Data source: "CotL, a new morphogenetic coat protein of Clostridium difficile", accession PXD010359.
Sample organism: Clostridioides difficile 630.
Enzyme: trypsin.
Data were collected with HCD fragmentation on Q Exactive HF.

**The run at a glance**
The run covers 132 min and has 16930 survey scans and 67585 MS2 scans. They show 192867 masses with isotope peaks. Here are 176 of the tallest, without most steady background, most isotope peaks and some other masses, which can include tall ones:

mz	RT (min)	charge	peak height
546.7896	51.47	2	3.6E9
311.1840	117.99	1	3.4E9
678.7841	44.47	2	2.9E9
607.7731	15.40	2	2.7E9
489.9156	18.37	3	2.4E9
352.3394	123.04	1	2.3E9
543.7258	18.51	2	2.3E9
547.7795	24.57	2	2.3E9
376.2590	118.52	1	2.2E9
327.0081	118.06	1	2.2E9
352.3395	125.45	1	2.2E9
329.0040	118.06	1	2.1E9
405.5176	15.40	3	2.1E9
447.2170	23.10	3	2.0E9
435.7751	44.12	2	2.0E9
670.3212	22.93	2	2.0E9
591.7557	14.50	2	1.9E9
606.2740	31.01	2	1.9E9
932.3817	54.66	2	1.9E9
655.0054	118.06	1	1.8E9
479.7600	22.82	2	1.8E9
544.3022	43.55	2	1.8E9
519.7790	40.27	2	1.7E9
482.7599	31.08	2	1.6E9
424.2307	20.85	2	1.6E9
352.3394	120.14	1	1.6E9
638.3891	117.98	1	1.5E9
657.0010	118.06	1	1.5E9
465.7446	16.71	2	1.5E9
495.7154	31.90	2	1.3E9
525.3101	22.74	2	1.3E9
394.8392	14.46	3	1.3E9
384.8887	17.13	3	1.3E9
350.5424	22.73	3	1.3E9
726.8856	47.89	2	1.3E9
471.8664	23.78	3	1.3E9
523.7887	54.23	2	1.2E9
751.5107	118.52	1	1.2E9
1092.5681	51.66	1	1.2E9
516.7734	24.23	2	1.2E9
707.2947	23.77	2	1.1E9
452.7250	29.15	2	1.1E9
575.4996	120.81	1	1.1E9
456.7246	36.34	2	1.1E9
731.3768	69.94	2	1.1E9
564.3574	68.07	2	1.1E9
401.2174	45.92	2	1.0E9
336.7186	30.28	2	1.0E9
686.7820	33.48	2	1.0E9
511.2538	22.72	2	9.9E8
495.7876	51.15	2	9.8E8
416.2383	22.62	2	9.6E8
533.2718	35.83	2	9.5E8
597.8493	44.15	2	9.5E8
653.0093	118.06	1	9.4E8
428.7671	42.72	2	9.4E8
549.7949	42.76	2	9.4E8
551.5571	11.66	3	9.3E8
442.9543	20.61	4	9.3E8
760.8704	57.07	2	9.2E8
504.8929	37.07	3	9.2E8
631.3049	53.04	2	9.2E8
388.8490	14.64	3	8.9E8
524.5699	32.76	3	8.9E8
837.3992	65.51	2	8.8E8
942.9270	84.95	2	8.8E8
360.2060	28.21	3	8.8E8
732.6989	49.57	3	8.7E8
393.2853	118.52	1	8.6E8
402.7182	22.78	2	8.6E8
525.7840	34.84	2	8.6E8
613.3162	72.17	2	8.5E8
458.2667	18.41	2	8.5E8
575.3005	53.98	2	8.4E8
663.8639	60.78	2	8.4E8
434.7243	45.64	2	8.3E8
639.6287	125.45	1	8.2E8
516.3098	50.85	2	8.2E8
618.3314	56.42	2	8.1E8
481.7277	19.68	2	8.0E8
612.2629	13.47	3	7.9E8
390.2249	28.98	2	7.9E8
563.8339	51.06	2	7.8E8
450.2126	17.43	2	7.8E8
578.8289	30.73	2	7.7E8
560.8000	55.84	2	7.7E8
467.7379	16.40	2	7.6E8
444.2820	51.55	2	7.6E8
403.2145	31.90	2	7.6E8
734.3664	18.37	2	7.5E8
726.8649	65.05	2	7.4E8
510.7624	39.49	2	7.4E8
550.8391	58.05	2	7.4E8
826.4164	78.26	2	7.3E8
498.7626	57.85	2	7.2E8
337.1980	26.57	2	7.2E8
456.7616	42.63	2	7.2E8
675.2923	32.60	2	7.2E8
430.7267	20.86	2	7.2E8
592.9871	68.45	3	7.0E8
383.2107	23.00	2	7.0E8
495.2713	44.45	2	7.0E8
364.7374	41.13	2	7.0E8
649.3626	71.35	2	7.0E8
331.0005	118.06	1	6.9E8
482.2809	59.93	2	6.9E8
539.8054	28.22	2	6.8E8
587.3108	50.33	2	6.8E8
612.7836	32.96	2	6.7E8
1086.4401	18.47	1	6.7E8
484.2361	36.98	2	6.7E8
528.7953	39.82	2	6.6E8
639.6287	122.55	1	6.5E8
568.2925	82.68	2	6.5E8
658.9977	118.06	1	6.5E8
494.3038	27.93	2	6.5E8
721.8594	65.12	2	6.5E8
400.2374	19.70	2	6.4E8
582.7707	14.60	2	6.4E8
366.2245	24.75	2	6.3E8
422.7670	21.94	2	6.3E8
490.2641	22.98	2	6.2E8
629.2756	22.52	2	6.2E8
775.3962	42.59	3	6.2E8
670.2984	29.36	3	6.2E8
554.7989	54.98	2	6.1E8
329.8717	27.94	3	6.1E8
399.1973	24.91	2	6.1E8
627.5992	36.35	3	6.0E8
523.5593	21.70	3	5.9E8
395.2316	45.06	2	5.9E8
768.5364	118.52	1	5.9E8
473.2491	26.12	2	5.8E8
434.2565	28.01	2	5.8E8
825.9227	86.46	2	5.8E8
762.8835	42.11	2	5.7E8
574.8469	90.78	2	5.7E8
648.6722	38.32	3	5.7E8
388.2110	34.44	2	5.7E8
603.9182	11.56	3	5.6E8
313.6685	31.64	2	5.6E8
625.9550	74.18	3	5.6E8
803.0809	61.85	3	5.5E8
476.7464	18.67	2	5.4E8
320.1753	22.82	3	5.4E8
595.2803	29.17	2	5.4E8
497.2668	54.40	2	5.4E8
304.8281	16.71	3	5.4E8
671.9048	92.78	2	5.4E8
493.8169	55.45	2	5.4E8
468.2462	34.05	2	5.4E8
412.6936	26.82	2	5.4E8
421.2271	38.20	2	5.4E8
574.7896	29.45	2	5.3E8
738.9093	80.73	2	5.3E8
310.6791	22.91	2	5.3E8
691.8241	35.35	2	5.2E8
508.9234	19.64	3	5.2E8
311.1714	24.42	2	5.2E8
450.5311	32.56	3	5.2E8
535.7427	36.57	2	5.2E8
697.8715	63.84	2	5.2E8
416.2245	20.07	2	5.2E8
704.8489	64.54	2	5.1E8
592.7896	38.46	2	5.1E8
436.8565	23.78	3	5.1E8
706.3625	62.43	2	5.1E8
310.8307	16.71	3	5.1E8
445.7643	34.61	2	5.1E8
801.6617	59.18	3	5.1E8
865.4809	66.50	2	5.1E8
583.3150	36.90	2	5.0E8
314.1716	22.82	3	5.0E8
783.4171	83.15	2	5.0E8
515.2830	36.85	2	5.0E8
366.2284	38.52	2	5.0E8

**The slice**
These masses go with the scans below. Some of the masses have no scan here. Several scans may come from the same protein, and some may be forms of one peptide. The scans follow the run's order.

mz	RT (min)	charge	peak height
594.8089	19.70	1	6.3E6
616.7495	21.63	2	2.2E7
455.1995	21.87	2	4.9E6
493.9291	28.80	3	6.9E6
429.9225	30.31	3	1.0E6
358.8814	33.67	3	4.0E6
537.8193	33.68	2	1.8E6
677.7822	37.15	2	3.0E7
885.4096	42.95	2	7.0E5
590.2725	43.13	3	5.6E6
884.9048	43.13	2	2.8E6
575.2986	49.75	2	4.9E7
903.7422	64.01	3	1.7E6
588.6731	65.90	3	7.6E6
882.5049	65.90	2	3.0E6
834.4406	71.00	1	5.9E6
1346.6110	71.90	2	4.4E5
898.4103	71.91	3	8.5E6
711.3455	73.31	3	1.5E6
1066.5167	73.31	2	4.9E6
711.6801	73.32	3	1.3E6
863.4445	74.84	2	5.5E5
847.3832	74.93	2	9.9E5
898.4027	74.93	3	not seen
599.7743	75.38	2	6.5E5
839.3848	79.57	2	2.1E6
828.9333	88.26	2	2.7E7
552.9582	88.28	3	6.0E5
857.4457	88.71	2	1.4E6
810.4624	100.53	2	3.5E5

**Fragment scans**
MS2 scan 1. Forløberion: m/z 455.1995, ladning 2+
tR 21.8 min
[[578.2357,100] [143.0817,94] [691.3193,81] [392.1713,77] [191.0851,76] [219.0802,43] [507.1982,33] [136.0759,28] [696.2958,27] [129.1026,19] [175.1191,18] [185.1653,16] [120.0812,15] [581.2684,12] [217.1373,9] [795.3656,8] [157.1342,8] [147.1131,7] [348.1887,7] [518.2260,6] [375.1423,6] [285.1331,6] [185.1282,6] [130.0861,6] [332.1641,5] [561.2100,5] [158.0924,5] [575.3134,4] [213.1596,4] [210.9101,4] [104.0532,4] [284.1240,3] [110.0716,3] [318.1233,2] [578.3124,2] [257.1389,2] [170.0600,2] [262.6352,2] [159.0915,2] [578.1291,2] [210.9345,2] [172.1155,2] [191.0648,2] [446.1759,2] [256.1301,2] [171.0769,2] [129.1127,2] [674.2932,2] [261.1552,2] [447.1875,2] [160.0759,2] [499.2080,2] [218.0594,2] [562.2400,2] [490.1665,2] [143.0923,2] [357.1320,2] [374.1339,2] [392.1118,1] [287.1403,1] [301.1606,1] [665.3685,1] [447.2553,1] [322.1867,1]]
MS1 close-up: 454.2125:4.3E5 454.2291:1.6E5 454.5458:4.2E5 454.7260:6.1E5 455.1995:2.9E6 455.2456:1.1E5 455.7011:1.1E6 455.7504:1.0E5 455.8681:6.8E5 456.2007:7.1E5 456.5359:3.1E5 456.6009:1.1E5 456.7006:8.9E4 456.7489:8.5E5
Sequences that fit: {"SMIADGC(cam)R": "very high"}
Protein: Glucose-1-phosphate adenylyltransferase (glgC, Q18A75)
Identified fragments: 104.0532 imm M, 129.1127 imm R, 157.1342 internal IA-28, 158.0924 y1-17, 175.1191 y1, 185.1282 internal IA, 191.0851 a2, 218.0594 internal GC(cam), 219.0802 b2, 318.1233 y2-17, 332.1641 b3, 375.1423 y3-17, 392.1713 y3, 490.1665 y4-17, 507.1982 y4, 518.2260 b5, 561.2100 y5-17, 578.2357 y5, 674.2932 y6-17, 691.3193 y6

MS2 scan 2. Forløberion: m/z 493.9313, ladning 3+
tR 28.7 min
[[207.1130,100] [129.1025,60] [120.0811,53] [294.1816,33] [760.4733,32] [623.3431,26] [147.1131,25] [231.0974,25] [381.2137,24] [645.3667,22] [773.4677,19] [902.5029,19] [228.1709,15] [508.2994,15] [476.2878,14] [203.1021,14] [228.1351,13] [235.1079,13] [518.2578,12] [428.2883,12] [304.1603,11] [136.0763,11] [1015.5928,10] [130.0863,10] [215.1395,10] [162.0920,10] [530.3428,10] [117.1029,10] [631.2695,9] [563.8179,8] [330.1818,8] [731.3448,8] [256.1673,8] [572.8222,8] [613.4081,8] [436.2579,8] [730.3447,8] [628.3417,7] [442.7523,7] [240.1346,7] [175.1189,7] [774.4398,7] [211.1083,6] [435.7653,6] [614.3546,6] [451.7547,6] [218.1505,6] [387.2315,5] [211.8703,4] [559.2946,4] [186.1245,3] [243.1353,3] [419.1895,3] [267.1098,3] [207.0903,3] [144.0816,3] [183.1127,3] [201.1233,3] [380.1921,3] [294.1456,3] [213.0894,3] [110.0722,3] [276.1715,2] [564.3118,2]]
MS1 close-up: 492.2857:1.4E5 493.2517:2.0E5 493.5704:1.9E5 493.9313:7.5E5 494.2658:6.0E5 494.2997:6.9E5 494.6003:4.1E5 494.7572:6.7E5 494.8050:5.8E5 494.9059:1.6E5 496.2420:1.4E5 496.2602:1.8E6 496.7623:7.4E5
Sequences that fit: {"SFTEIEKDNIRK": "very high"}
Protein: Transcriptional regulator, TetR family (CD630_05790, Q189C5)
Identified fragments: 120.0811 imm F, 129.1025 y1-18, 130.0863 y1-17, 147.1131 y1, 203.1021 internal TE-28, 207.1130 a2, 213.0894 internal TE-18, 215.1395 internal EI-28, 228.1351 internal NI, 231.0974 internal TE, 235.1079 b2, 243.1353 internal EI, 387.2315 y6^2, 442.7523 y7-18^2, 451.7547 y7^2, 508.2994 y8^2, 530.3428 y4, 563.8179 y9-18^2, 564.3118 y9-17^2, 572.8222 y9^2, 623.3431 y10^2, 628.3417 y5-17, 645.3667 y5, 773.4677 y6, 902.5029 y7, 1015.5928 y8

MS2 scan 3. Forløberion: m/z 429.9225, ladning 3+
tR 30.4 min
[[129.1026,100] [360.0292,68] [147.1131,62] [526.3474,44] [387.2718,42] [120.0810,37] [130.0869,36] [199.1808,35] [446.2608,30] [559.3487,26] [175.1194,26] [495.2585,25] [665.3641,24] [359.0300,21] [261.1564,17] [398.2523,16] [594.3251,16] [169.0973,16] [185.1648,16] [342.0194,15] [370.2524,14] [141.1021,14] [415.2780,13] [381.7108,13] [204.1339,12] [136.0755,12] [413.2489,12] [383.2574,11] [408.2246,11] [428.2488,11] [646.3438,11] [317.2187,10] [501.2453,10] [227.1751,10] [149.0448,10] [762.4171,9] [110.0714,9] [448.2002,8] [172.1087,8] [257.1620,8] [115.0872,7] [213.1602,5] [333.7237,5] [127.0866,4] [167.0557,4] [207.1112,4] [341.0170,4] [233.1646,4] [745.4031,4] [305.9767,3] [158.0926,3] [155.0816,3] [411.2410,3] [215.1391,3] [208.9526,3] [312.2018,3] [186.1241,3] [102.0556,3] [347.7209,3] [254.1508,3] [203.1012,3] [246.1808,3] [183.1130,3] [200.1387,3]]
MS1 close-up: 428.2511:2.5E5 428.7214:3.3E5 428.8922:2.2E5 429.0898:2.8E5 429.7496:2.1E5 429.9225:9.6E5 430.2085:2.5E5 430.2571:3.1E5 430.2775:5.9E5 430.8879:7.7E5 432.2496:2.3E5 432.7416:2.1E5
Sequences that fit: {"(cam)-RIAKPAVSFGGK": "low"}
Protein: Glucose-1-phosphate adenylyltransferase (glgC, Q18A75), if the peptide is right
Identified fragments: 120.0810 imm F, 129.1026 y1-18, 130.0869 y1-17, 147.1131 y1, 186.1241 y2-18, 204.1339 y2, 261.1564 y3, 312.2018 b5^2, 347.7209 b6^2, 370.2524 a3, 381.7108 y8^2, 398.2523 b3, 408.2246 y4, 495.2585 y5, 526.3474 b4, 594.3251 y6, 665.3641 y7, 762.4171 y8

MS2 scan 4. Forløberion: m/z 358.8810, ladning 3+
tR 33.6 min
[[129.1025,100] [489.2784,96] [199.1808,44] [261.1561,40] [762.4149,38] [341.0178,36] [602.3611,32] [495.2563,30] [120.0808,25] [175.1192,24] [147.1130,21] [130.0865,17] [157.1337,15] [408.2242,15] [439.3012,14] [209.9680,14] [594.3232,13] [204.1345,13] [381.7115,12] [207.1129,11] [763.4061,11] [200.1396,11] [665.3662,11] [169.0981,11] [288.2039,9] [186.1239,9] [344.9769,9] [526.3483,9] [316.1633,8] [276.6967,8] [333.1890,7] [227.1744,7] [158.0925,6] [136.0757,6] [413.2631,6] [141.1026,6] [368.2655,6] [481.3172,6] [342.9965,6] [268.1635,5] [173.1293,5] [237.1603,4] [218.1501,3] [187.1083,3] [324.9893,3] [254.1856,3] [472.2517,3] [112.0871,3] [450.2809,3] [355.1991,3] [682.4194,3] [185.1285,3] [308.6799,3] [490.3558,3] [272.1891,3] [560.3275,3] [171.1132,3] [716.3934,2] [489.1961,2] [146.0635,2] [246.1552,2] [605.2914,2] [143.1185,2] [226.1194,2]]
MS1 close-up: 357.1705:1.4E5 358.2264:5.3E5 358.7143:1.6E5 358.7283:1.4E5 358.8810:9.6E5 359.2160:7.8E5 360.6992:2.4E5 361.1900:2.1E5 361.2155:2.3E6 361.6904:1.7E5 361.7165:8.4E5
Sequences that fit: {"IAKPAVSFGGK": "very high"}
Protein: Glucose-1-phosphate adenylyltransferase (glgC, Q18A75)
Identified fragments: 120.0808 imm F, 129.1025 y1-18, 130.0865 y1-17, 147.1130 y1, 157.1337 a2, 185.1285 b2, 186.1239 y2-18, 187.1083 y2-17, 204.1345 y2, 261.1561 y3, 268.1635 internal PAV, 333.1890 y7^2, 355.1991 internal PAVS, 381.7115 y8^2, 408.2242 y4, 481.3172 b5, 495.2563 y5, 594.3232 y6, 665.3662 y7, 762.4149 y8

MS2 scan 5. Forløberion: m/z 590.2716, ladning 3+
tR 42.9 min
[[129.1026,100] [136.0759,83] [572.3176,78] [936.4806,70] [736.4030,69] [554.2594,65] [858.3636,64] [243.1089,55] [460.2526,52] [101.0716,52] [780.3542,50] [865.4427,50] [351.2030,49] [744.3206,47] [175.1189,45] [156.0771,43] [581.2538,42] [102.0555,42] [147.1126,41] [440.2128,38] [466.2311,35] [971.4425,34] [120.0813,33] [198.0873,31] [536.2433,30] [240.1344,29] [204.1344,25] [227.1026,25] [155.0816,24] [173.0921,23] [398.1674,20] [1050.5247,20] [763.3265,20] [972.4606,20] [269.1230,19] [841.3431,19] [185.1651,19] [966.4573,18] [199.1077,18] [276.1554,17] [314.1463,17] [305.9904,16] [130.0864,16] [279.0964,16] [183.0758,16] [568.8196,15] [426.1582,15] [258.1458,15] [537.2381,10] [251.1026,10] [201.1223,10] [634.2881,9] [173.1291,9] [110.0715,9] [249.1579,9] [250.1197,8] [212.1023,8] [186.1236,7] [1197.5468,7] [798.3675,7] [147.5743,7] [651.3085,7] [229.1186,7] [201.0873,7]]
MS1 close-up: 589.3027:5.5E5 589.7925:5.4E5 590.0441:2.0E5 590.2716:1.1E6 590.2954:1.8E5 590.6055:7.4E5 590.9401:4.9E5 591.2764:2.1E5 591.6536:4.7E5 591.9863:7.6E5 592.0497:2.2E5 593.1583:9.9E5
Sequences that fit: {"EAEKNPEINYDDFGK": "very high"}
Protein: Glucose-1-phosphate adenylyltransferase (glgC, Q18A75)
Identified fragments: 102.0555 a1, 120.0813 imm F, 129.1026 y1-18, 130.0864 y1-17, 136.0759 imm Y, 147.1126 y1, 173.0921 a2, 183.0758 b2-18, 186.1236 y2-18, 199.1077 internal PE-28, 201.0873 b2, 204.1344 y2, 212.1023 internal NP, 227.1026 internal PE, 240.1344 internal EK-18, 251.1026 internal YD-28, 258.1458 internal EK, 279.0964 internal YD, 351.2030 y3, 440.2128 b4-18, 466.2311 y4, 554.2594 b5-18, 581.2538 y5, 651.3085 b6-18, 744.3206 y6, 780.3542 b7-18, 798.3675 b7, 841.3431 y7-17, 858.3636 y7, 971.4425 y8, 1197.5468 y10

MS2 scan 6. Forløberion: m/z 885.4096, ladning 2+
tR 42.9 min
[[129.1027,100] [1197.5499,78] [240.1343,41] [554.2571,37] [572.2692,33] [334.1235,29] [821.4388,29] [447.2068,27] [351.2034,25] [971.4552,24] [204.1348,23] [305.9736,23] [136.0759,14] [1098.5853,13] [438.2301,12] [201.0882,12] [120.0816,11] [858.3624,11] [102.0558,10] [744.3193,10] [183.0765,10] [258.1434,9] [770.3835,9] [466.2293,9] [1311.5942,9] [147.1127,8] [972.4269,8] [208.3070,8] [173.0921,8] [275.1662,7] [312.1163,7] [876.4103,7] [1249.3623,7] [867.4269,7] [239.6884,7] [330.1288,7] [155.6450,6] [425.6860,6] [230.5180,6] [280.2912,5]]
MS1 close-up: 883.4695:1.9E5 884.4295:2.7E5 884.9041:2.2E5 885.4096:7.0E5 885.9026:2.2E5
Sequences that fit: {"EAEKNPEINYDDFGK as its M+1 isotope": "very high"}
Protein: Glucose-1-phosphate adenylyltransferase (glgC, Q18A75)
Identified fragments: 102.0558 a1, 120.0816 imm F, 129.1027 y1-18, 136.0759 imm Y, 147.1127 y1, 173.0921 a2, 183.0765 b2-18, 201.0882 b2, 204.1348 y2, 240.1343 internal EK-18, 258.1434 internal EK, 312.1163 b3-18, 330.1288 b3, 351.2034 y3, 466.2293 y4, 554.2571 b5-18, 572.2692 b5, 744.3193 y6, 858.3624 y7, 971.4552 y8, 1197.5499 y10, 1311.5942 y11

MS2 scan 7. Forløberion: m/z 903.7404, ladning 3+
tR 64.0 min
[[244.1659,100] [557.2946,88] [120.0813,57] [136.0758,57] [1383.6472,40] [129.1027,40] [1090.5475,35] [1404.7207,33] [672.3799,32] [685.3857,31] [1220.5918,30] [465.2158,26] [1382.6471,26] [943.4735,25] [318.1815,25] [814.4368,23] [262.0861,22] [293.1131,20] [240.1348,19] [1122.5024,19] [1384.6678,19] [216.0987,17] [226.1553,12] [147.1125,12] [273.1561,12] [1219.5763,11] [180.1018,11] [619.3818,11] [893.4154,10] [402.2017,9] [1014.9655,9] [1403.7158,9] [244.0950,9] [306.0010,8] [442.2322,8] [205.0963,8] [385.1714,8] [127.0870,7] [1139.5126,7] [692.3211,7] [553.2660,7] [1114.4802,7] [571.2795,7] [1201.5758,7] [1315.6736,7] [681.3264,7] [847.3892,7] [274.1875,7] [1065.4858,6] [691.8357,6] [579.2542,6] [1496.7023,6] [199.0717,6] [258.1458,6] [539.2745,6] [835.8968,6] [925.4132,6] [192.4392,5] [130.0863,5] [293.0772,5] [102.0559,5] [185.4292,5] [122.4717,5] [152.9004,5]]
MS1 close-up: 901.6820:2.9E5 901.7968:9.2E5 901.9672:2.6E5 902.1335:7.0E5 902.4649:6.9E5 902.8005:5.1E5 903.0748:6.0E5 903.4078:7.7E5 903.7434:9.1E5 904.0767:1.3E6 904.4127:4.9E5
Sequences that fit: {"FGIM(ox)NTN(deam)EDSSIYEFEEKPSEPK as its M+1 isotope": "moderate", "FGIM(ox)NTNEDSSIYEFEEKPSEPK as its M+2 isotope": "very low"}
Protein: Glucose-1-phosphate adenylyltransferase (glgC, Q18A75)
Identified fragments, taking the likeliest candidate: 102.0559 imm E, 120.0813 imm F, 129.1027 y1-18, 130.0863 y1-17, 136.0758 imm Y, 147.1125 y1, 205.0963 b2, 216.0987 internal NT, 226.1553 y2-18, 240.1348 internal EK-18, 244.1659 y2, 258.1458 internal EK, 262.0861 internal M(ox)N, 293.1131 internal YE, 318.1815 b3, 442.2322 y4-18, 465.2158 b4, 539.2745 y5-18, 553.2660 internal IYEF, 557.2946 y5, 579.2542 b5, 685.3857 y6, 691.8357 y11^2, 814.4368 y7, 943.4735 y8, 1014.9655 y17^2, 1065.4858 y18^2, 1090.5475 y9, 1122.5024 y19^2, 1201.5758 y10-18, 1219.5763 y10, 1382.6471 y11, 1383.6472 y11 iso1

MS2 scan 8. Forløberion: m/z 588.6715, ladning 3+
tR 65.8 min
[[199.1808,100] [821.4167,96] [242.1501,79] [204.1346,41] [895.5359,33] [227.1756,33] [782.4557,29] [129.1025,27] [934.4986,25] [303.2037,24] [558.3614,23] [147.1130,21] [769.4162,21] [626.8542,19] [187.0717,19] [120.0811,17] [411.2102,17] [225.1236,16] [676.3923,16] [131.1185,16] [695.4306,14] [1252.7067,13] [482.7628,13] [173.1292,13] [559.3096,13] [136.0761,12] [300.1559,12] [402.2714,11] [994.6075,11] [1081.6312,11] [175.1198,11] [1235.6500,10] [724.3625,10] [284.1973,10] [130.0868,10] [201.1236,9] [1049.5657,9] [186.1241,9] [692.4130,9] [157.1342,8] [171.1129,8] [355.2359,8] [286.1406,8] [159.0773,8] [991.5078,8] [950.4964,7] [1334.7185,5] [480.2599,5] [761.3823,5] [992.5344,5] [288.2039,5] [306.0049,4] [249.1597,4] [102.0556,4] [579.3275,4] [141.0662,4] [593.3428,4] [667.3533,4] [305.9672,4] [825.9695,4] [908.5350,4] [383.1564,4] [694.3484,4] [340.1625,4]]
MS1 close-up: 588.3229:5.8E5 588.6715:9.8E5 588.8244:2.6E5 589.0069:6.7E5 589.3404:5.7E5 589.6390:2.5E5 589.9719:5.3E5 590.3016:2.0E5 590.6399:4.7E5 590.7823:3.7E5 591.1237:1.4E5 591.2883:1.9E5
Sequences that fit: {"ILGEVGNSVLSHGVVVGK": "very high"}
Protein: Glucose-1-phosphate adenylyltransferase (glgC, Q18A75)
Identified fragments: 102.0556 imm E, 129.1025 y1-18, 130.0868 y1-17, 147.1130 y1, 159.0773 internal GE-28, 171.1129 internal LG, 173.1292 internal LS-28, 186.1241 y2-18, 187.0717 internal GE, 199.1808 a2, 201.1236 internal LS, 204.1346 y2, 227.1756 b2, 284.1973 b3, 286.1406 internal GEV, 300.1559 internal LGE, 303.2037 y3, 355.2359 internal GVVV, 402.2714 y4, 558.3614 y6, 626.8542 y13^2, 676.3923 y14^2, 769.4162 y16^2, 782.4557 y8, 825.9695 y17^2, 895.5359 y9, 994.6075 y10, 1081.6312 y11, 1252.7067 y13

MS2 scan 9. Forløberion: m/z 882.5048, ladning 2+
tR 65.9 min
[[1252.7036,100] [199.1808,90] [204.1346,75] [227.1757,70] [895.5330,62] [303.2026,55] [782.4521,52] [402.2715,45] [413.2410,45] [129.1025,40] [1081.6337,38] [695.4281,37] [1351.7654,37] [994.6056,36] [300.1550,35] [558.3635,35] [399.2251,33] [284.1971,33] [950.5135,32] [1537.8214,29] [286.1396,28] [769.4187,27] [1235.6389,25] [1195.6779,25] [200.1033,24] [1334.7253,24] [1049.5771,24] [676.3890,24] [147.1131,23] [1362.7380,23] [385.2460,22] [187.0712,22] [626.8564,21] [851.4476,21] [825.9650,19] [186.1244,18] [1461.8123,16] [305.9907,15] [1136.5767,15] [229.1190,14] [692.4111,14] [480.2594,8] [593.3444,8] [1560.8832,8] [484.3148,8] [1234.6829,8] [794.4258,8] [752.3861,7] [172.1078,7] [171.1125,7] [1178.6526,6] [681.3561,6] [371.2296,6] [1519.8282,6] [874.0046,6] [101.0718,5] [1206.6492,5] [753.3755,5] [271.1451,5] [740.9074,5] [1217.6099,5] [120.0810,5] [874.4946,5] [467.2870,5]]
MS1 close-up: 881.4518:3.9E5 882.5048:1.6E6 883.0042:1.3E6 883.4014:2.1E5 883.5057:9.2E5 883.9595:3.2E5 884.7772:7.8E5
Same neutral mass as scan 8, in a different charge state and at about the same time. Shared peaks include scan 8's y9, y10, y11, y13, y13^2, y14^2, y16^2 and y17^2.
Sequences that fit: {"ILGEVGNSVLSHGVVVGK": "very high"}
Protein: Glucose-1-phosphate adenylyltransferase (glgC, Q18A75)
Identified fragments: 129.1025 y1-18, 147.1131 y1, 171.1125 internal LG, 186.1244 y2-18, 187.0712 internal GE, 199.1808 a2, 204.1346 y2, 227.1757 b2, 229.1190 internal EV, 284.1971 b3, 286.1396 internal GEV, 300.1550 internal LGE, 303.2026 y3, 385.2460 y4-17, 399.2251 internal LGEV, 402.2715 y4, 413.2410 b4, 484.3148 y5-17, 558.3635 y6, 626.8564 y13^2, 676.3890 y14^2, 695.4281 y7, 740.9074 y15^2, 752.3861 b8-18, 753.3755 b8-17, 769.4187 y16^2, 782.4521 y8, 825.9650 y17^2, 874.0046 p-17^2, 895.5330 y9, 994.6056 y10, 1081.6337 y11, 1178.6526 y12-17, 1195.6779 y12, 1206.6492 b12, 1234.6829 y13-18, 1252.7036 y13, 1334.7253 y14-17, 1351.7654 y14, 1362.7380 b14, 1461.8123 b15, 1519.8282 y16-18, 1537.8214 y16, 1560.8832 b16

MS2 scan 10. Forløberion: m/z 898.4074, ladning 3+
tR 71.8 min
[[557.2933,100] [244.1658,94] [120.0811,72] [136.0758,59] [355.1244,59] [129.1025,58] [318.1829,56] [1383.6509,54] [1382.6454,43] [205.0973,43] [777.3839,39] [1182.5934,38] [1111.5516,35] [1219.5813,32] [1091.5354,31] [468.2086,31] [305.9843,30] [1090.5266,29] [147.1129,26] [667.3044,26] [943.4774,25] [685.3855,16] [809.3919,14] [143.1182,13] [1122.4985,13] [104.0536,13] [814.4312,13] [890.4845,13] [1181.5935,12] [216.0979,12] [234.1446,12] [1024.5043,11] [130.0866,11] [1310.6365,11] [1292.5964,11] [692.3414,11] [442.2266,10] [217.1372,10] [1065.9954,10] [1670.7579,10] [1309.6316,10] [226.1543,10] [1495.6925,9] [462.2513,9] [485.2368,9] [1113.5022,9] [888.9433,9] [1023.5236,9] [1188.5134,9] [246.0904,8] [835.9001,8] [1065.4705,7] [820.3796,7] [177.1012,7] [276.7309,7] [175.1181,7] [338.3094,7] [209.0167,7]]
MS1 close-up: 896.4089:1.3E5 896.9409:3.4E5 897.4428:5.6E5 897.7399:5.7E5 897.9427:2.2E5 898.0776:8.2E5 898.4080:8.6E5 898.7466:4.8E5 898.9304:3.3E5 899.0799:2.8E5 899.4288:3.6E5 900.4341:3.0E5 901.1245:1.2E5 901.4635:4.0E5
Sequences that fit: {"FGIMNTN(deam)EDSSIYEFEEKPSEPK as its M+1 isotope": "moderate", "FGIMN(deam)TNEDSSIYEFEEKPSEPK as its M+1 isotope": "very low"}
Protein: Glucose-1-phosphate adenylyltransferase (glgC, Q18A75)
Identified fragments, taking the likeliest candidate: 104.0536 imm M, 120.0811 imm F, 129.1025 y1-18, 130.0866 y1-17, 136.0758 imm Y, 147.1129 y1, 177.1012 a2, 205.0973 b2, 216.0979 internal NT, 226.1543 y2-18, 244.1658 y2, 246.0904 internal MN, 318.1829 b3, 442.2266 y4-18, 557.2933 y5, 685.3855 y6, 814.4312 y7, 943.4774 y8, 1065.4705 y18^2, 1090.5266 y9, 1091.5354 y9 iso1, 1113.5022 y19-18^2, 1122.4985 y19^2, 1219.5813 y10, 1382.6454 y11, 1383.6509 y11 iso1

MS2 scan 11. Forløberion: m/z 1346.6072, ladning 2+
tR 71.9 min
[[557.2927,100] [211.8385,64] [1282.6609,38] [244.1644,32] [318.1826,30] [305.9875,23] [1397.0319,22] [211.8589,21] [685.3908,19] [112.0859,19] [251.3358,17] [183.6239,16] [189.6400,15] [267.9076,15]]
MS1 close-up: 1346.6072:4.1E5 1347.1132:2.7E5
Sequences that fit: {"FGIMNTNEDSSIYEFEEKPSEPK as its M+1 isotope": "low", "FGIMN(deam)TNEDSSIYEFEEKPSEPK": "very low", "FGIMNTN(deam)EDSSIYEFEEKPSEPK": "very low"}
Protein: Glucose-1-phosphate adenylyltransferase (glgC, Q18A75), if the peptide is right
Identified fragments, taking the likeliest candidate: 244.1644 y2, 318.1826 b3, 557.2927 y5, 685.3908 y6

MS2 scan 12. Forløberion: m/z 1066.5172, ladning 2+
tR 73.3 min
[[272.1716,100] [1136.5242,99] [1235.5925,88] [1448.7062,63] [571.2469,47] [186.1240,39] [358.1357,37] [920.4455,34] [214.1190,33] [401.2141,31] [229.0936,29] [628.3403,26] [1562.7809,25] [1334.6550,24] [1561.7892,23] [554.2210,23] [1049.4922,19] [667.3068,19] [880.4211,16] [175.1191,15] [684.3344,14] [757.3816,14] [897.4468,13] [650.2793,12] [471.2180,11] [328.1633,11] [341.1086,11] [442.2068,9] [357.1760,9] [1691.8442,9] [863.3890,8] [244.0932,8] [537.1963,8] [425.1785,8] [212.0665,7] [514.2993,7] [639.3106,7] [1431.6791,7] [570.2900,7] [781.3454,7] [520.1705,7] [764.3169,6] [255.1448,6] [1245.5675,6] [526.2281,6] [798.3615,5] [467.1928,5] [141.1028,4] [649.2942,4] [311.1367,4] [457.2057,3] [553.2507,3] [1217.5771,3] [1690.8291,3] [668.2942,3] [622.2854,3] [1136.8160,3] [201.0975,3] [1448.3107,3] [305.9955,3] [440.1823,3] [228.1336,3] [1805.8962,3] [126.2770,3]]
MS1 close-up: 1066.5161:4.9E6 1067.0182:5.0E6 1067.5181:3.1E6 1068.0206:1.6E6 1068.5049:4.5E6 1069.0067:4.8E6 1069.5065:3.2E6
Sequences that fit: {"NVNNEINVVSEYENIEPR": "very high"}
Protein: Glucose-1-phosphate adenylyltransferase (glgC, Q18A75)
Identified fragments: 175.1191 y1, 186.1240 a2, 201.0975 internal NN-28, 214.1190 b2, 228.1336 internal IN, 229.0936 internal NN, 244.0932 internal NE, 255.1448 y2-17, 272.1716 y2, 311.1367 b3-17, 328.1633 b3, 357.1760 internal NEI, 358.1357 internal NNE, 401.2141 y3, 425.1785 b4-17, 442.2068 b4, 457.2057 internal VNNE, 471.2180 internal NNEI, 514.2993 y4, 554.2210 b5-17, 571.2469 b5, 628.3403 y5, 667.3068 b6-17, 684.3344 b6, 757.3816 y6, 781.3454 b7-17, 880.4211 b8-17, 897.4468 b8, 920.4455 y7, 1049.4922 y8, 1136.5242 y9, 1217.5771 y10-18, 1235.5925 y10, 1334.6550 y11, 1431.6791 y12-17, 1448.7062 y12, 1561.7892 y13, 1562.7809 y13 iso1, 1690.8291 y14

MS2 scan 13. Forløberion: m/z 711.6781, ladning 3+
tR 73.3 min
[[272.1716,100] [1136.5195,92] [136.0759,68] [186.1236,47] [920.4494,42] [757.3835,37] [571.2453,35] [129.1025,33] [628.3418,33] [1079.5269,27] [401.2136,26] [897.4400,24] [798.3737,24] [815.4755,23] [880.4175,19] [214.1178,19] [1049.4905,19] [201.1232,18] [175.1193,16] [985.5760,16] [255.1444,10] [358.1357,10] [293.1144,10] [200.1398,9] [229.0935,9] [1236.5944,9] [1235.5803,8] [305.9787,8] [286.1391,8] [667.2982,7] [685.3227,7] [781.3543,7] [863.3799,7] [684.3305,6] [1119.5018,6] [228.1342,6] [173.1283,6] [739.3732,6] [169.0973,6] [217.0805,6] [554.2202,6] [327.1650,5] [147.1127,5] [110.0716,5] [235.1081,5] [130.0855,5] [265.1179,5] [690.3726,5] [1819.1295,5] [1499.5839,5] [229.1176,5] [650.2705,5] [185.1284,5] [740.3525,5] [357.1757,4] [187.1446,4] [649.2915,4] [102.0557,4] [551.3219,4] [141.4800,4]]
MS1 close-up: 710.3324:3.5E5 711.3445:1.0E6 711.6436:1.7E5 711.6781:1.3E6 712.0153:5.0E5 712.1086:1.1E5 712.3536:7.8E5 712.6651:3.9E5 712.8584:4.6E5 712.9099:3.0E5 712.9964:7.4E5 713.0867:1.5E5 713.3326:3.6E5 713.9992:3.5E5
Sequences that fit: {"NVNNEINVVSEYENIEPR as its M+1 isotope": "very high"}
Protein: Glucose-1-phosphate adenylyltransferase (glgC, Q18A75)
Identified fragments: 102.0557 imm E, 136.0759 imm Y, 175.1193 y1, 186.1236 a2, 200.1398 internal IN-28, 214.1178 b2, 217.0805 internal SE, 228.1342 internal IN, 229.0935 internal NN, 255.1444 y2-17, 265.1179 internal EY-28, 272.1716 y2, 293.1144 internal EY, 357.1757 internal NEI, 358.1357 internal NNE, 401.2136 y3, 554.2202 b5-17, 571.2453 b5, 628.3418 y5, 667.2982 b6-17, 684.3305 b6, 739.3732 y6-18, 740.3525 y6-17, 757.3835 y6, 781.3543 b7-17, 798.3737 b7, 880.4175 b8-17, 897.4400 b8, 920.4494 y7, 1049.4905 y8, 1119.5018 y9-17, 1136.5195 y9, 1235.5803 y10, 1236.5944 y10 iso1

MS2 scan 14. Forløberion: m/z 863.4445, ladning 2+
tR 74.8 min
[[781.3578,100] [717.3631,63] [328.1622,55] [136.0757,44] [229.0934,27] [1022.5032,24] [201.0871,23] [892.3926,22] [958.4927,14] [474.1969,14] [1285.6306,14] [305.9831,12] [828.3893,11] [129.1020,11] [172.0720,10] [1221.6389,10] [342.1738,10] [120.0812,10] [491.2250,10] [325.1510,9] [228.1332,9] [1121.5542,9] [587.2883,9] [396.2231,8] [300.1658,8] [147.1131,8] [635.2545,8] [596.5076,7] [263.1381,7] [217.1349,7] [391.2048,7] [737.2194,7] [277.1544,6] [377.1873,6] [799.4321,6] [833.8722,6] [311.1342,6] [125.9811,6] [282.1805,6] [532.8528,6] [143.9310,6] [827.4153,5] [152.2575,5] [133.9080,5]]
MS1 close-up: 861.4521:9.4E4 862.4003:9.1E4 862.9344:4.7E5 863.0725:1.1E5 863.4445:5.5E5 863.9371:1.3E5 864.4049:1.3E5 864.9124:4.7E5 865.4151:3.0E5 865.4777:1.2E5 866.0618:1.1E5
Sequences that fit: {"INGGVYVLQPFM(ox)NEK as its M+1 isotope": "moderate"}
Protein: Glucose-1-phosphate adenylyltransferase (glgC, Q18A75), if the peptide is right
Identified fragments: 120.0812 imm F, 129.1020 y1-18, 136.0757 imm Y, 147.1131 y1, 228.1332 b2, 229.0934 internal NGG, 325.1510 b4-17, 328.1622 internal NGGV, 342.1738 b4, 587.2883 b6-17, 781.3578 y6, 799.4321 b8-17, 892.3926 y7-17, 958.4927 y8-64, 1022.5032 y8, 1121.5542 y9

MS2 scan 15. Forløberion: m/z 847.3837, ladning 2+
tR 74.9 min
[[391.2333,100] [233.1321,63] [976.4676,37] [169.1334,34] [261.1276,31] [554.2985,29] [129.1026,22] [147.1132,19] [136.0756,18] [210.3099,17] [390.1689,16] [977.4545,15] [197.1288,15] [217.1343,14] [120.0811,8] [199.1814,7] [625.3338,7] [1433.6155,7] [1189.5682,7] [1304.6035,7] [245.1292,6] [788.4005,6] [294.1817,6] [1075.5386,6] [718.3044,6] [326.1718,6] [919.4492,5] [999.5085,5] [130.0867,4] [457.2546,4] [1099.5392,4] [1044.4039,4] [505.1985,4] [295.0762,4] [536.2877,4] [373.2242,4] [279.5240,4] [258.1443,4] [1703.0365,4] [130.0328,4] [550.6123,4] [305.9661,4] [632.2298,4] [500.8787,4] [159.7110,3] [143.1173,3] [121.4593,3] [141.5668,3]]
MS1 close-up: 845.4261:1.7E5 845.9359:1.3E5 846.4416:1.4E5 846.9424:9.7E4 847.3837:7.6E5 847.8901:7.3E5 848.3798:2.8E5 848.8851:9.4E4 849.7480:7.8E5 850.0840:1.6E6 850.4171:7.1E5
Sequences that fit: {"M(ox)LEDNVGMYAYPFK": "very high"}
Protein: Glucose-1-phosphate adenylyltransferase (glgC, Q18A75)
Identified fragments: 120.0811 imm F, 129.1026 y1-18, 130.0867 y1-17, 136.0756 imm Y, 147.1132 y1, 197.1288 b2-64, 217.1343 internal PF-28, 233.1321 a2, 245.1292 internal PF, 261.1276 b2, 294.1817 y2, 326.1718 b3-64, 373.2242 y3-18, 390.1689 b3, 391.2333 y3, 505.1985 b4, 536.2877 y4-18, 554.2985 y4, 625.3338 y5, 718.3044 b6, 788.4005 y6, 919.4492 y7, 976.4676 y8, 1075.5386 y9, 1189.5682 y10, 1304.6035 y11, 1433.6155 y12

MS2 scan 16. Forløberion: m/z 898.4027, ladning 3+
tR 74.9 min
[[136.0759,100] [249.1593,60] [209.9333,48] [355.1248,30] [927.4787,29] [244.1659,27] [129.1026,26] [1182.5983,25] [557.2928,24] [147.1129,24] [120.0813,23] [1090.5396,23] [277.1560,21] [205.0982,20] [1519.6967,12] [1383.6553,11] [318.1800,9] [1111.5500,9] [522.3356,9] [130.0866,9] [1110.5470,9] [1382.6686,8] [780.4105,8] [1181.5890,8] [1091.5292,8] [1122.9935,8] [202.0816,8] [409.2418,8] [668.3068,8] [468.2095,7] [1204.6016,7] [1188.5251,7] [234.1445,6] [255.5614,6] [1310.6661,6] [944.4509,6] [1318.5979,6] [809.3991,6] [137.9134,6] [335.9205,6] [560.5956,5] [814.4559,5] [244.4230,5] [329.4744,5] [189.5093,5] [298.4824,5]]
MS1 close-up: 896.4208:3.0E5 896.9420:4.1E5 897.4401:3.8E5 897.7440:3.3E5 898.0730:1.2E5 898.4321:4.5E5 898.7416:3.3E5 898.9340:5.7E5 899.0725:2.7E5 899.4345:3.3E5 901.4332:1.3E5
Sequences that fit: {"FGIMN(deam)TNEDSSIYEFEEKPSEPK as its M+1 isotope": "low", "FGIMNTN(deam)EDSSIYEFEEKPSEPK as its M+1 isotope": "low"}
Protein: Glucose-1-phosphate adenylyltransferase (glgC, Q18A75)
Identified fragments, taking the likeliest candidate: 120.0813 imm F, 129.1026 y1-18, 130.0866 y1-17, 136.0759 imm Y, 147.1129 y1, 205.0982 b2, 244.1659 y2, 318.1800 b3, 557.2928 y5, 1090.5396 y9, 1382.6686 y11

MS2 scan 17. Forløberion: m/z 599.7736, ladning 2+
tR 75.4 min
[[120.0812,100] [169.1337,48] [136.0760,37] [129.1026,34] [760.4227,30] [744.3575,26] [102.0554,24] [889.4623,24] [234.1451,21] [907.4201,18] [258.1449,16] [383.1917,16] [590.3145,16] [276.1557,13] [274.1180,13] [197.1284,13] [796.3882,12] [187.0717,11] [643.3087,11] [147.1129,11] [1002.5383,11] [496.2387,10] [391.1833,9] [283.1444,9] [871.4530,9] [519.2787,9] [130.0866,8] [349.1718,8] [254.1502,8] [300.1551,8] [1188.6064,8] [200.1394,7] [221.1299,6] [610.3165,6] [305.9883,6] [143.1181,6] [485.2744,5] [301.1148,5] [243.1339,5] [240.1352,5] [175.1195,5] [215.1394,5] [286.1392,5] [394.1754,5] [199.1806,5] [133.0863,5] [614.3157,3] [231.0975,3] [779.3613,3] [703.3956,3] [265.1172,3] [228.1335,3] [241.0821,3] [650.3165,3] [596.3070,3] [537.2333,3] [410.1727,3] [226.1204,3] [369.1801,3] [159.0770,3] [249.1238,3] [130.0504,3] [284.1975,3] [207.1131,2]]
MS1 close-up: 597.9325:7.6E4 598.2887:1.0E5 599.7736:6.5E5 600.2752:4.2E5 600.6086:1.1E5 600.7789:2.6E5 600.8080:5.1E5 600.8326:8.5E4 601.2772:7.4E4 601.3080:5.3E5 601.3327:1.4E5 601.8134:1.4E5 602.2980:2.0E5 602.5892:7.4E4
Sequences that fit: {"GSFYTFFDSK": "very high"}
Protein: Transcriptional regulator, TetR family (CD630_05790, Q189C5)
Identified fragments: 120.0812 imm F, 129.1026 y1-18, 130.0866 y1-17, 136.0760 imm Y, 147.1129 y1, 234.1451 y2, 274.1180 b3-18, 349.1718 y3, 410.1727 internal FFD, 496.2387 y4, 643.3087 y5, 744.3575 y6, 907.4201 y7

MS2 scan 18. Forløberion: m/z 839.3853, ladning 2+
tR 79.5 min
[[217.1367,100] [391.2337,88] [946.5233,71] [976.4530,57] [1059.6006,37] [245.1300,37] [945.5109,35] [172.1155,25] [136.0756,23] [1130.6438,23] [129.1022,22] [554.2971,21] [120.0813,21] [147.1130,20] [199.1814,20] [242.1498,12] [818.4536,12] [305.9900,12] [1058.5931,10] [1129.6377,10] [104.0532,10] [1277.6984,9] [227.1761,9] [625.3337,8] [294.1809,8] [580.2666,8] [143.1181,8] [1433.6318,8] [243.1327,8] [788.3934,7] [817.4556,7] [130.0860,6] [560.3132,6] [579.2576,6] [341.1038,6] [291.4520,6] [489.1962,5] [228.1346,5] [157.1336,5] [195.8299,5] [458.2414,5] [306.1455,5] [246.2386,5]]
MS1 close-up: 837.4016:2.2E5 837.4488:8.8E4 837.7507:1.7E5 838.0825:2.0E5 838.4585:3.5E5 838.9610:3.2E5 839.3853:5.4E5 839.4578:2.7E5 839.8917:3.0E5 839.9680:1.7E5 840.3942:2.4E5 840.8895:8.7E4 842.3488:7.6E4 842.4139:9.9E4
Compared with scan 15, this peptide measures about 16.00 Da lighter. Shared peaks include that scan's y1, y2, y3, y4, y5, y6, y8 and y12. Shifted by that mass: scan 15's b2 to 245.1300, b4 to 489.1962.
Sequences that fit: {"MLEDNVGMYAYPFK": "very high"}
Protein: Glucose-1-phosphate adenylyltransferase (glgC, Q18A75)
Identified fragments: 104.0532 imm M, 120.0813 imm F, 129.1022 y1-18, 130.0860 y1-17, 136.0756 imm Y, 147.1130 y1, 217.1367 a2, 243.1327 internal LE, 245.1300 b2, 294.1809 y2, 391.2337 y3, 489.1962 b4, 554.2971 y4, 625.3337 y5, 788.3934 y6, 976.4530 y8, 1433.6318 y12
Probable second peptide in the scan: GIAASFALGASAVQVGTR (2+), giving 242.1498 b3, 560.3132 y5, 817.4556 y8, 945.5109 y10, 1058.5931 y11

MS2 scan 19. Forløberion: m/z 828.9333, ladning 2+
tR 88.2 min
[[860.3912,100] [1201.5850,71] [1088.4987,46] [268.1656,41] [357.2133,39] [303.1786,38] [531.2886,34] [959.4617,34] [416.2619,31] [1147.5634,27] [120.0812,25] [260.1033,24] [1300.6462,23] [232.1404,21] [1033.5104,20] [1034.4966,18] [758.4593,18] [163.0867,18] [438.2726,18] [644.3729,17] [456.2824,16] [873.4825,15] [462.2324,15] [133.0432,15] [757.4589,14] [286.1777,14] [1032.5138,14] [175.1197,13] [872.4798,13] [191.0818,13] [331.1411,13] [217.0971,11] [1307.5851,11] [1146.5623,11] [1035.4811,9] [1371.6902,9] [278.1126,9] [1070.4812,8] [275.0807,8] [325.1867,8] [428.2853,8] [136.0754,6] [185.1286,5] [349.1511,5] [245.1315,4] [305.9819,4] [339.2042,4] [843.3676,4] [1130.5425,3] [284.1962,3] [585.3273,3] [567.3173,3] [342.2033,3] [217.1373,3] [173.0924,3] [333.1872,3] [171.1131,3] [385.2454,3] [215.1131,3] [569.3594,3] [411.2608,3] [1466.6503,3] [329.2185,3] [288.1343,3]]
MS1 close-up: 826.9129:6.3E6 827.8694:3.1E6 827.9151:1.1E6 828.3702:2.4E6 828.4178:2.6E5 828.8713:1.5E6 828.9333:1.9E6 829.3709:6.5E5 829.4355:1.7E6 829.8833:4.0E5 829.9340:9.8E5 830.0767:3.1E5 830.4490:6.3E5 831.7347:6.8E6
Sequences that fit: {"ATIAVIEVPWDEASR": "very high"}
Protein: Glucose-1-phosphate adenylyltransferase (glgC, Q18A75)
Identified fragments: 171.1131 internal AV, 173.0924 b2, 175.1197 y1, 185.1286 internal IA, 268.1656 b3-18, 284.1962 internal IAV, 286.1777 b3, 329.2185 a4, 333.1872 y3, 339.2042 b4-18, 342.2033 internal VIE, 357.2133 b4, 385.2454 internal TIAV, 428.2853 a5, 438.2726 b5-18, 456.2824 b5, 462.2324 y4, 569.3594 b6, 843.3676 y7-17, 860.3912 y7, 959.4617 y8, 1070.4812 y9-18, 1088.4987 y9, 1201.5850 y10, 1300.6462 y11, 1371.6902 y12

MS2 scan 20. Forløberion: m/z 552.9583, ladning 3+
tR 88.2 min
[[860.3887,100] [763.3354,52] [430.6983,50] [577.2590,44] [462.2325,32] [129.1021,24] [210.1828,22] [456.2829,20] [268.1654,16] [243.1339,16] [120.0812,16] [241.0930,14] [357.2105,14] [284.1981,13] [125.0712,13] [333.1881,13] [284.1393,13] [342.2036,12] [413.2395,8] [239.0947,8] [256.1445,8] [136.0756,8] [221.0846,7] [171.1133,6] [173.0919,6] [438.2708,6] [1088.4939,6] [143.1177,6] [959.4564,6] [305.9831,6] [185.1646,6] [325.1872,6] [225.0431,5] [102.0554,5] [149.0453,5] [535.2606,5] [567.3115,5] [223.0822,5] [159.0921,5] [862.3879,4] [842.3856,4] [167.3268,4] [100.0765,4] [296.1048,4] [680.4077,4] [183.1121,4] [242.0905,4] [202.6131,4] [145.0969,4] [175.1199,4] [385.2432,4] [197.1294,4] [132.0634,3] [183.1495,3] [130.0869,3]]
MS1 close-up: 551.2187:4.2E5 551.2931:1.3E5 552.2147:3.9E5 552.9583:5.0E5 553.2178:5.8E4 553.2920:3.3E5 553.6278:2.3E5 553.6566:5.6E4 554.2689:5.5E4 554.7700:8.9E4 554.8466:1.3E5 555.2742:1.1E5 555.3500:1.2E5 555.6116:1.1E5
The same neutral mass as scan 19, at another charge and at about the same time. The peaks in common include scan 19's b4, b5, y1, y3, y4, y7, y8 and y9.
Sequences that fit: {"ATIAVIEVPWDEASR": "very high"}
Protein: Glucose-1-phosphate adenylyltransferase (glgC, Q18A75)
Identified fragments: 102.0554 imm E, 143.1177 internal AV-28, 145.0969 a2, 159.0921 imm W, 171.1133 internal AV, 173.0919 b2, 175.1199 y1, 197.1294 internal VP, 243.1339 internal IE, 256.1445 internal PW-28, 268.1654 b3-18, 284.1393 internal PW, 284.1981 internal IAV, 333.1881 y3, 342.2036 internal VIE, 357.2105 b4, 385.2432 internal TIAV, 413.2395 internal AVIE, 430.6983 y7^2, 438.2708 b5-18, 456.2829 b5, 462.2325 y4, 577.2590 y5, 763.3354 y6, 842.3856 y7-18, 860.3887 y7, 959.4564 y8, 1088.4939 y9

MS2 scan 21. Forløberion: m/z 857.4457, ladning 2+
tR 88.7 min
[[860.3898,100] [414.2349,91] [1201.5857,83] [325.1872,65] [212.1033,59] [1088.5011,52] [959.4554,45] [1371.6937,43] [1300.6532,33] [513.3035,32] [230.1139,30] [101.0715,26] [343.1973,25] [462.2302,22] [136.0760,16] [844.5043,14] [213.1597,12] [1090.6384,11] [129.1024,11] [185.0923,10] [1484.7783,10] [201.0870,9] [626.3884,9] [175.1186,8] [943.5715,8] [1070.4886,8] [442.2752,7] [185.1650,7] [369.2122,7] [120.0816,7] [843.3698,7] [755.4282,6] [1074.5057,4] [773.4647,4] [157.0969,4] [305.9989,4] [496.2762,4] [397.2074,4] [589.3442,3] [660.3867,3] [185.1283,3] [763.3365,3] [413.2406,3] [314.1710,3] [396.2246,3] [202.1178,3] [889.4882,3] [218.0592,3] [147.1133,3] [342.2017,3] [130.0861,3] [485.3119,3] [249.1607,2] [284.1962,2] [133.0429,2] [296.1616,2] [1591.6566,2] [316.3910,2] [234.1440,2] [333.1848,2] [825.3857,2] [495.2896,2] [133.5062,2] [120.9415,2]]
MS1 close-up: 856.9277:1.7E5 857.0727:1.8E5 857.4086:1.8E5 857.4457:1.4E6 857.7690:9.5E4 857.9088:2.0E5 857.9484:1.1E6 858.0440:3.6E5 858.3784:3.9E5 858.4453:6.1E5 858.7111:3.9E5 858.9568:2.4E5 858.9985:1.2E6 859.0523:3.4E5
Compared with scan 20, this peptide measures about 57.02 Da heavier. Recurring here: scan 20's y1, y3, y4, y6, y7, y8 and y9. Shifted by that mass: that scan's b2 to 230.1139, b4 to 414.2349, b5 to 513.3035.
Sequences that fit: {"(cam)-ATIAVIEVPWDEASR": "low"}
Protein: Glucose-1-phosphate adenylyltransferase (glgC, Q18A75), if the peptide is right
Identified fragments: 101.0715 a1, 175.1186 y1, 185.1283 internal IA, 185.1650 internal VI-28, 201.0870 internal EA, 202.1178 a2, 212.1033 b2-18, 213.1597 internal VI, 230.1139 b2, 284.1962 internal IAV, 325.1872 b3-18, 333.1848 y3, 342.2017 internal VIE, 343.1973 b3, 396.2246 b4-18, 413.2406 internal AVIE, 414.2349 b4, 462.2302 y4, 485.3119 a5, 495.2896 b5-18, 513.3035 b5, 626.3884 b6, 755.4282 b7, 763.3365 y6, 843.3698 y7-17, 860.3898 y7, 959.4554 y8, 1070.4886 y9-18, 1088.5011 y9, 1201.5857 y10, 1300.6532 y11, 1371.6937 y12, 1484.7783 y13

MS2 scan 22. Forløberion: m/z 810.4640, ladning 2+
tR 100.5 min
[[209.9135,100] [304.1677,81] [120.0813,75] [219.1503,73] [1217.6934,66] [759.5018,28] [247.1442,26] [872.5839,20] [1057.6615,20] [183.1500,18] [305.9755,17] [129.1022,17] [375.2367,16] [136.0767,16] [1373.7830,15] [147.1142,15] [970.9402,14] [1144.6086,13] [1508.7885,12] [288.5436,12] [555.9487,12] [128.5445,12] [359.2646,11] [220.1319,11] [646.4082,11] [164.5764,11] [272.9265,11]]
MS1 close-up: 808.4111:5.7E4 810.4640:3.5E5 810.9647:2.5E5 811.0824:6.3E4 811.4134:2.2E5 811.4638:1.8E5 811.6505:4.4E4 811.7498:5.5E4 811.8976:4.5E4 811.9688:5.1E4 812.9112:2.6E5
Sequences that fit: {"VFGVC(cam)NALLSSLLVK": "very high"}
Protein: Transcriptional regulator, TetR family (CD630_05790, Q189C5)
Identified fragments: 120.0813 imm F, 129.1022 y1-18, 147.1142 y1, 219.1503 a2, 247.1442 b2, 304.1677 b3, 359.2646 y3, 646.4082 y6, 759.5018 y7, 872.5839 y8, 1057.6615 y10, 1217.6934 y11, 1373.7830 y13

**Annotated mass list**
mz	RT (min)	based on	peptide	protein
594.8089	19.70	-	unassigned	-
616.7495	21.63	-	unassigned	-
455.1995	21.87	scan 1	SMIADGC(cam)R	glgC
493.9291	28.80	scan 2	SFTEIEKDNIRK	Transcriptional regulator, TetR family (Q189C5)
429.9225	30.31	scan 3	(cam)-RIAKPAVSFGGK (uncertain)	glgC, if the peptide is right
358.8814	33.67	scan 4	IAKPAVSFGGK	glgC
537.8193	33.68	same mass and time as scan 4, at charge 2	IAKPAVSFGGK	glgC
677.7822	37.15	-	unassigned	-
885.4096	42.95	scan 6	EAEKNPEINYDDFGK as its M+1 isotope	glgC
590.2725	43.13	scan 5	EAEKNPEINYDDFGK	glgC
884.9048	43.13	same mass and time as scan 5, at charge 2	EAEKNPEINYDDFGK	glgC
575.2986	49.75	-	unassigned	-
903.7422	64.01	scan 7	FGIM(ox)NTN(deam)EDSSIYEFEEKPSEPK as its M+1 isotope (uncertain)	glgC
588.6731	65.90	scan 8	ILGEVGNSVLSHGVVVGK	glgC
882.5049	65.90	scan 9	ILGEVGNSVLSHGVVVGK	glgC
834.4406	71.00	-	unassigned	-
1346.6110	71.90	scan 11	FGIMNTNEDSSIYEFEEKPSEPK as its M+1 isotope (only a guess)	glgC, if the peptide is right
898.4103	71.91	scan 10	FGIMNTN(deam)EDSSIYEFEEKPSEPK as its M+1 isotope (uncertain)	glgC
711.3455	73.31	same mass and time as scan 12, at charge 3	NVNNEINVVSEYENIEPR	glgC
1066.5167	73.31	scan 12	NVNNEINVVSEYENIEPR	glgC
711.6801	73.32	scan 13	NVNNEINVVSEYENIEPR as its M+1 isotope	glgC
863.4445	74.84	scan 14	INGGVYVLQPFM(ox)NEK as its M+1 isotope (uncertain)	glgC, if the peptide is right
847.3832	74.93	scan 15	M(ox)LEDNVGMYAYPFK	glgC
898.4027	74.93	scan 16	FGIMN(deam)TNEDSSIYEFEEKPSEPK as its M+1 isotope (uncertain)	glgC
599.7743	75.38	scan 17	GSFYTFFDSK	Transcriptional regulator, TetR family (Q189C5)
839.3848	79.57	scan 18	MLEDNVGMYAYPFK	glgC
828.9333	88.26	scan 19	ATIAVIEVPWDEASR	glgC
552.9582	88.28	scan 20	ATIAVIEVPWDEASR	glgC
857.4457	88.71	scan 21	(cam)-ATIAVIEVPWDEASR (uncertain)	glgC, if the peptide is right
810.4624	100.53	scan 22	VFGVC(cam)NALLSSLLVK	Transcriptional regulator, TetR family (Q189C5)

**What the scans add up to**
- Scans 1, 4, 5, 6, 7, 8, 9, 10, 12, 13, 15, 16, 18, 19 and 20: 8 peptides of Glucose-1-phosphate adenylyltransferase (glgC, Q18A75). These scans cover residues 25-35, 148-185, 207-221, 227-240, 296-321 and 361-378 of its 386 residues. Scans 3, 11, 14 and 21 may belong here too.
- Scans 2, 17 and 22: 3 peptides of Transcriptional regulator, TetR family (CD630_05790, Q189C5). These scans cover residues 7-18, 50-59 and 157-171 of its 195 residues.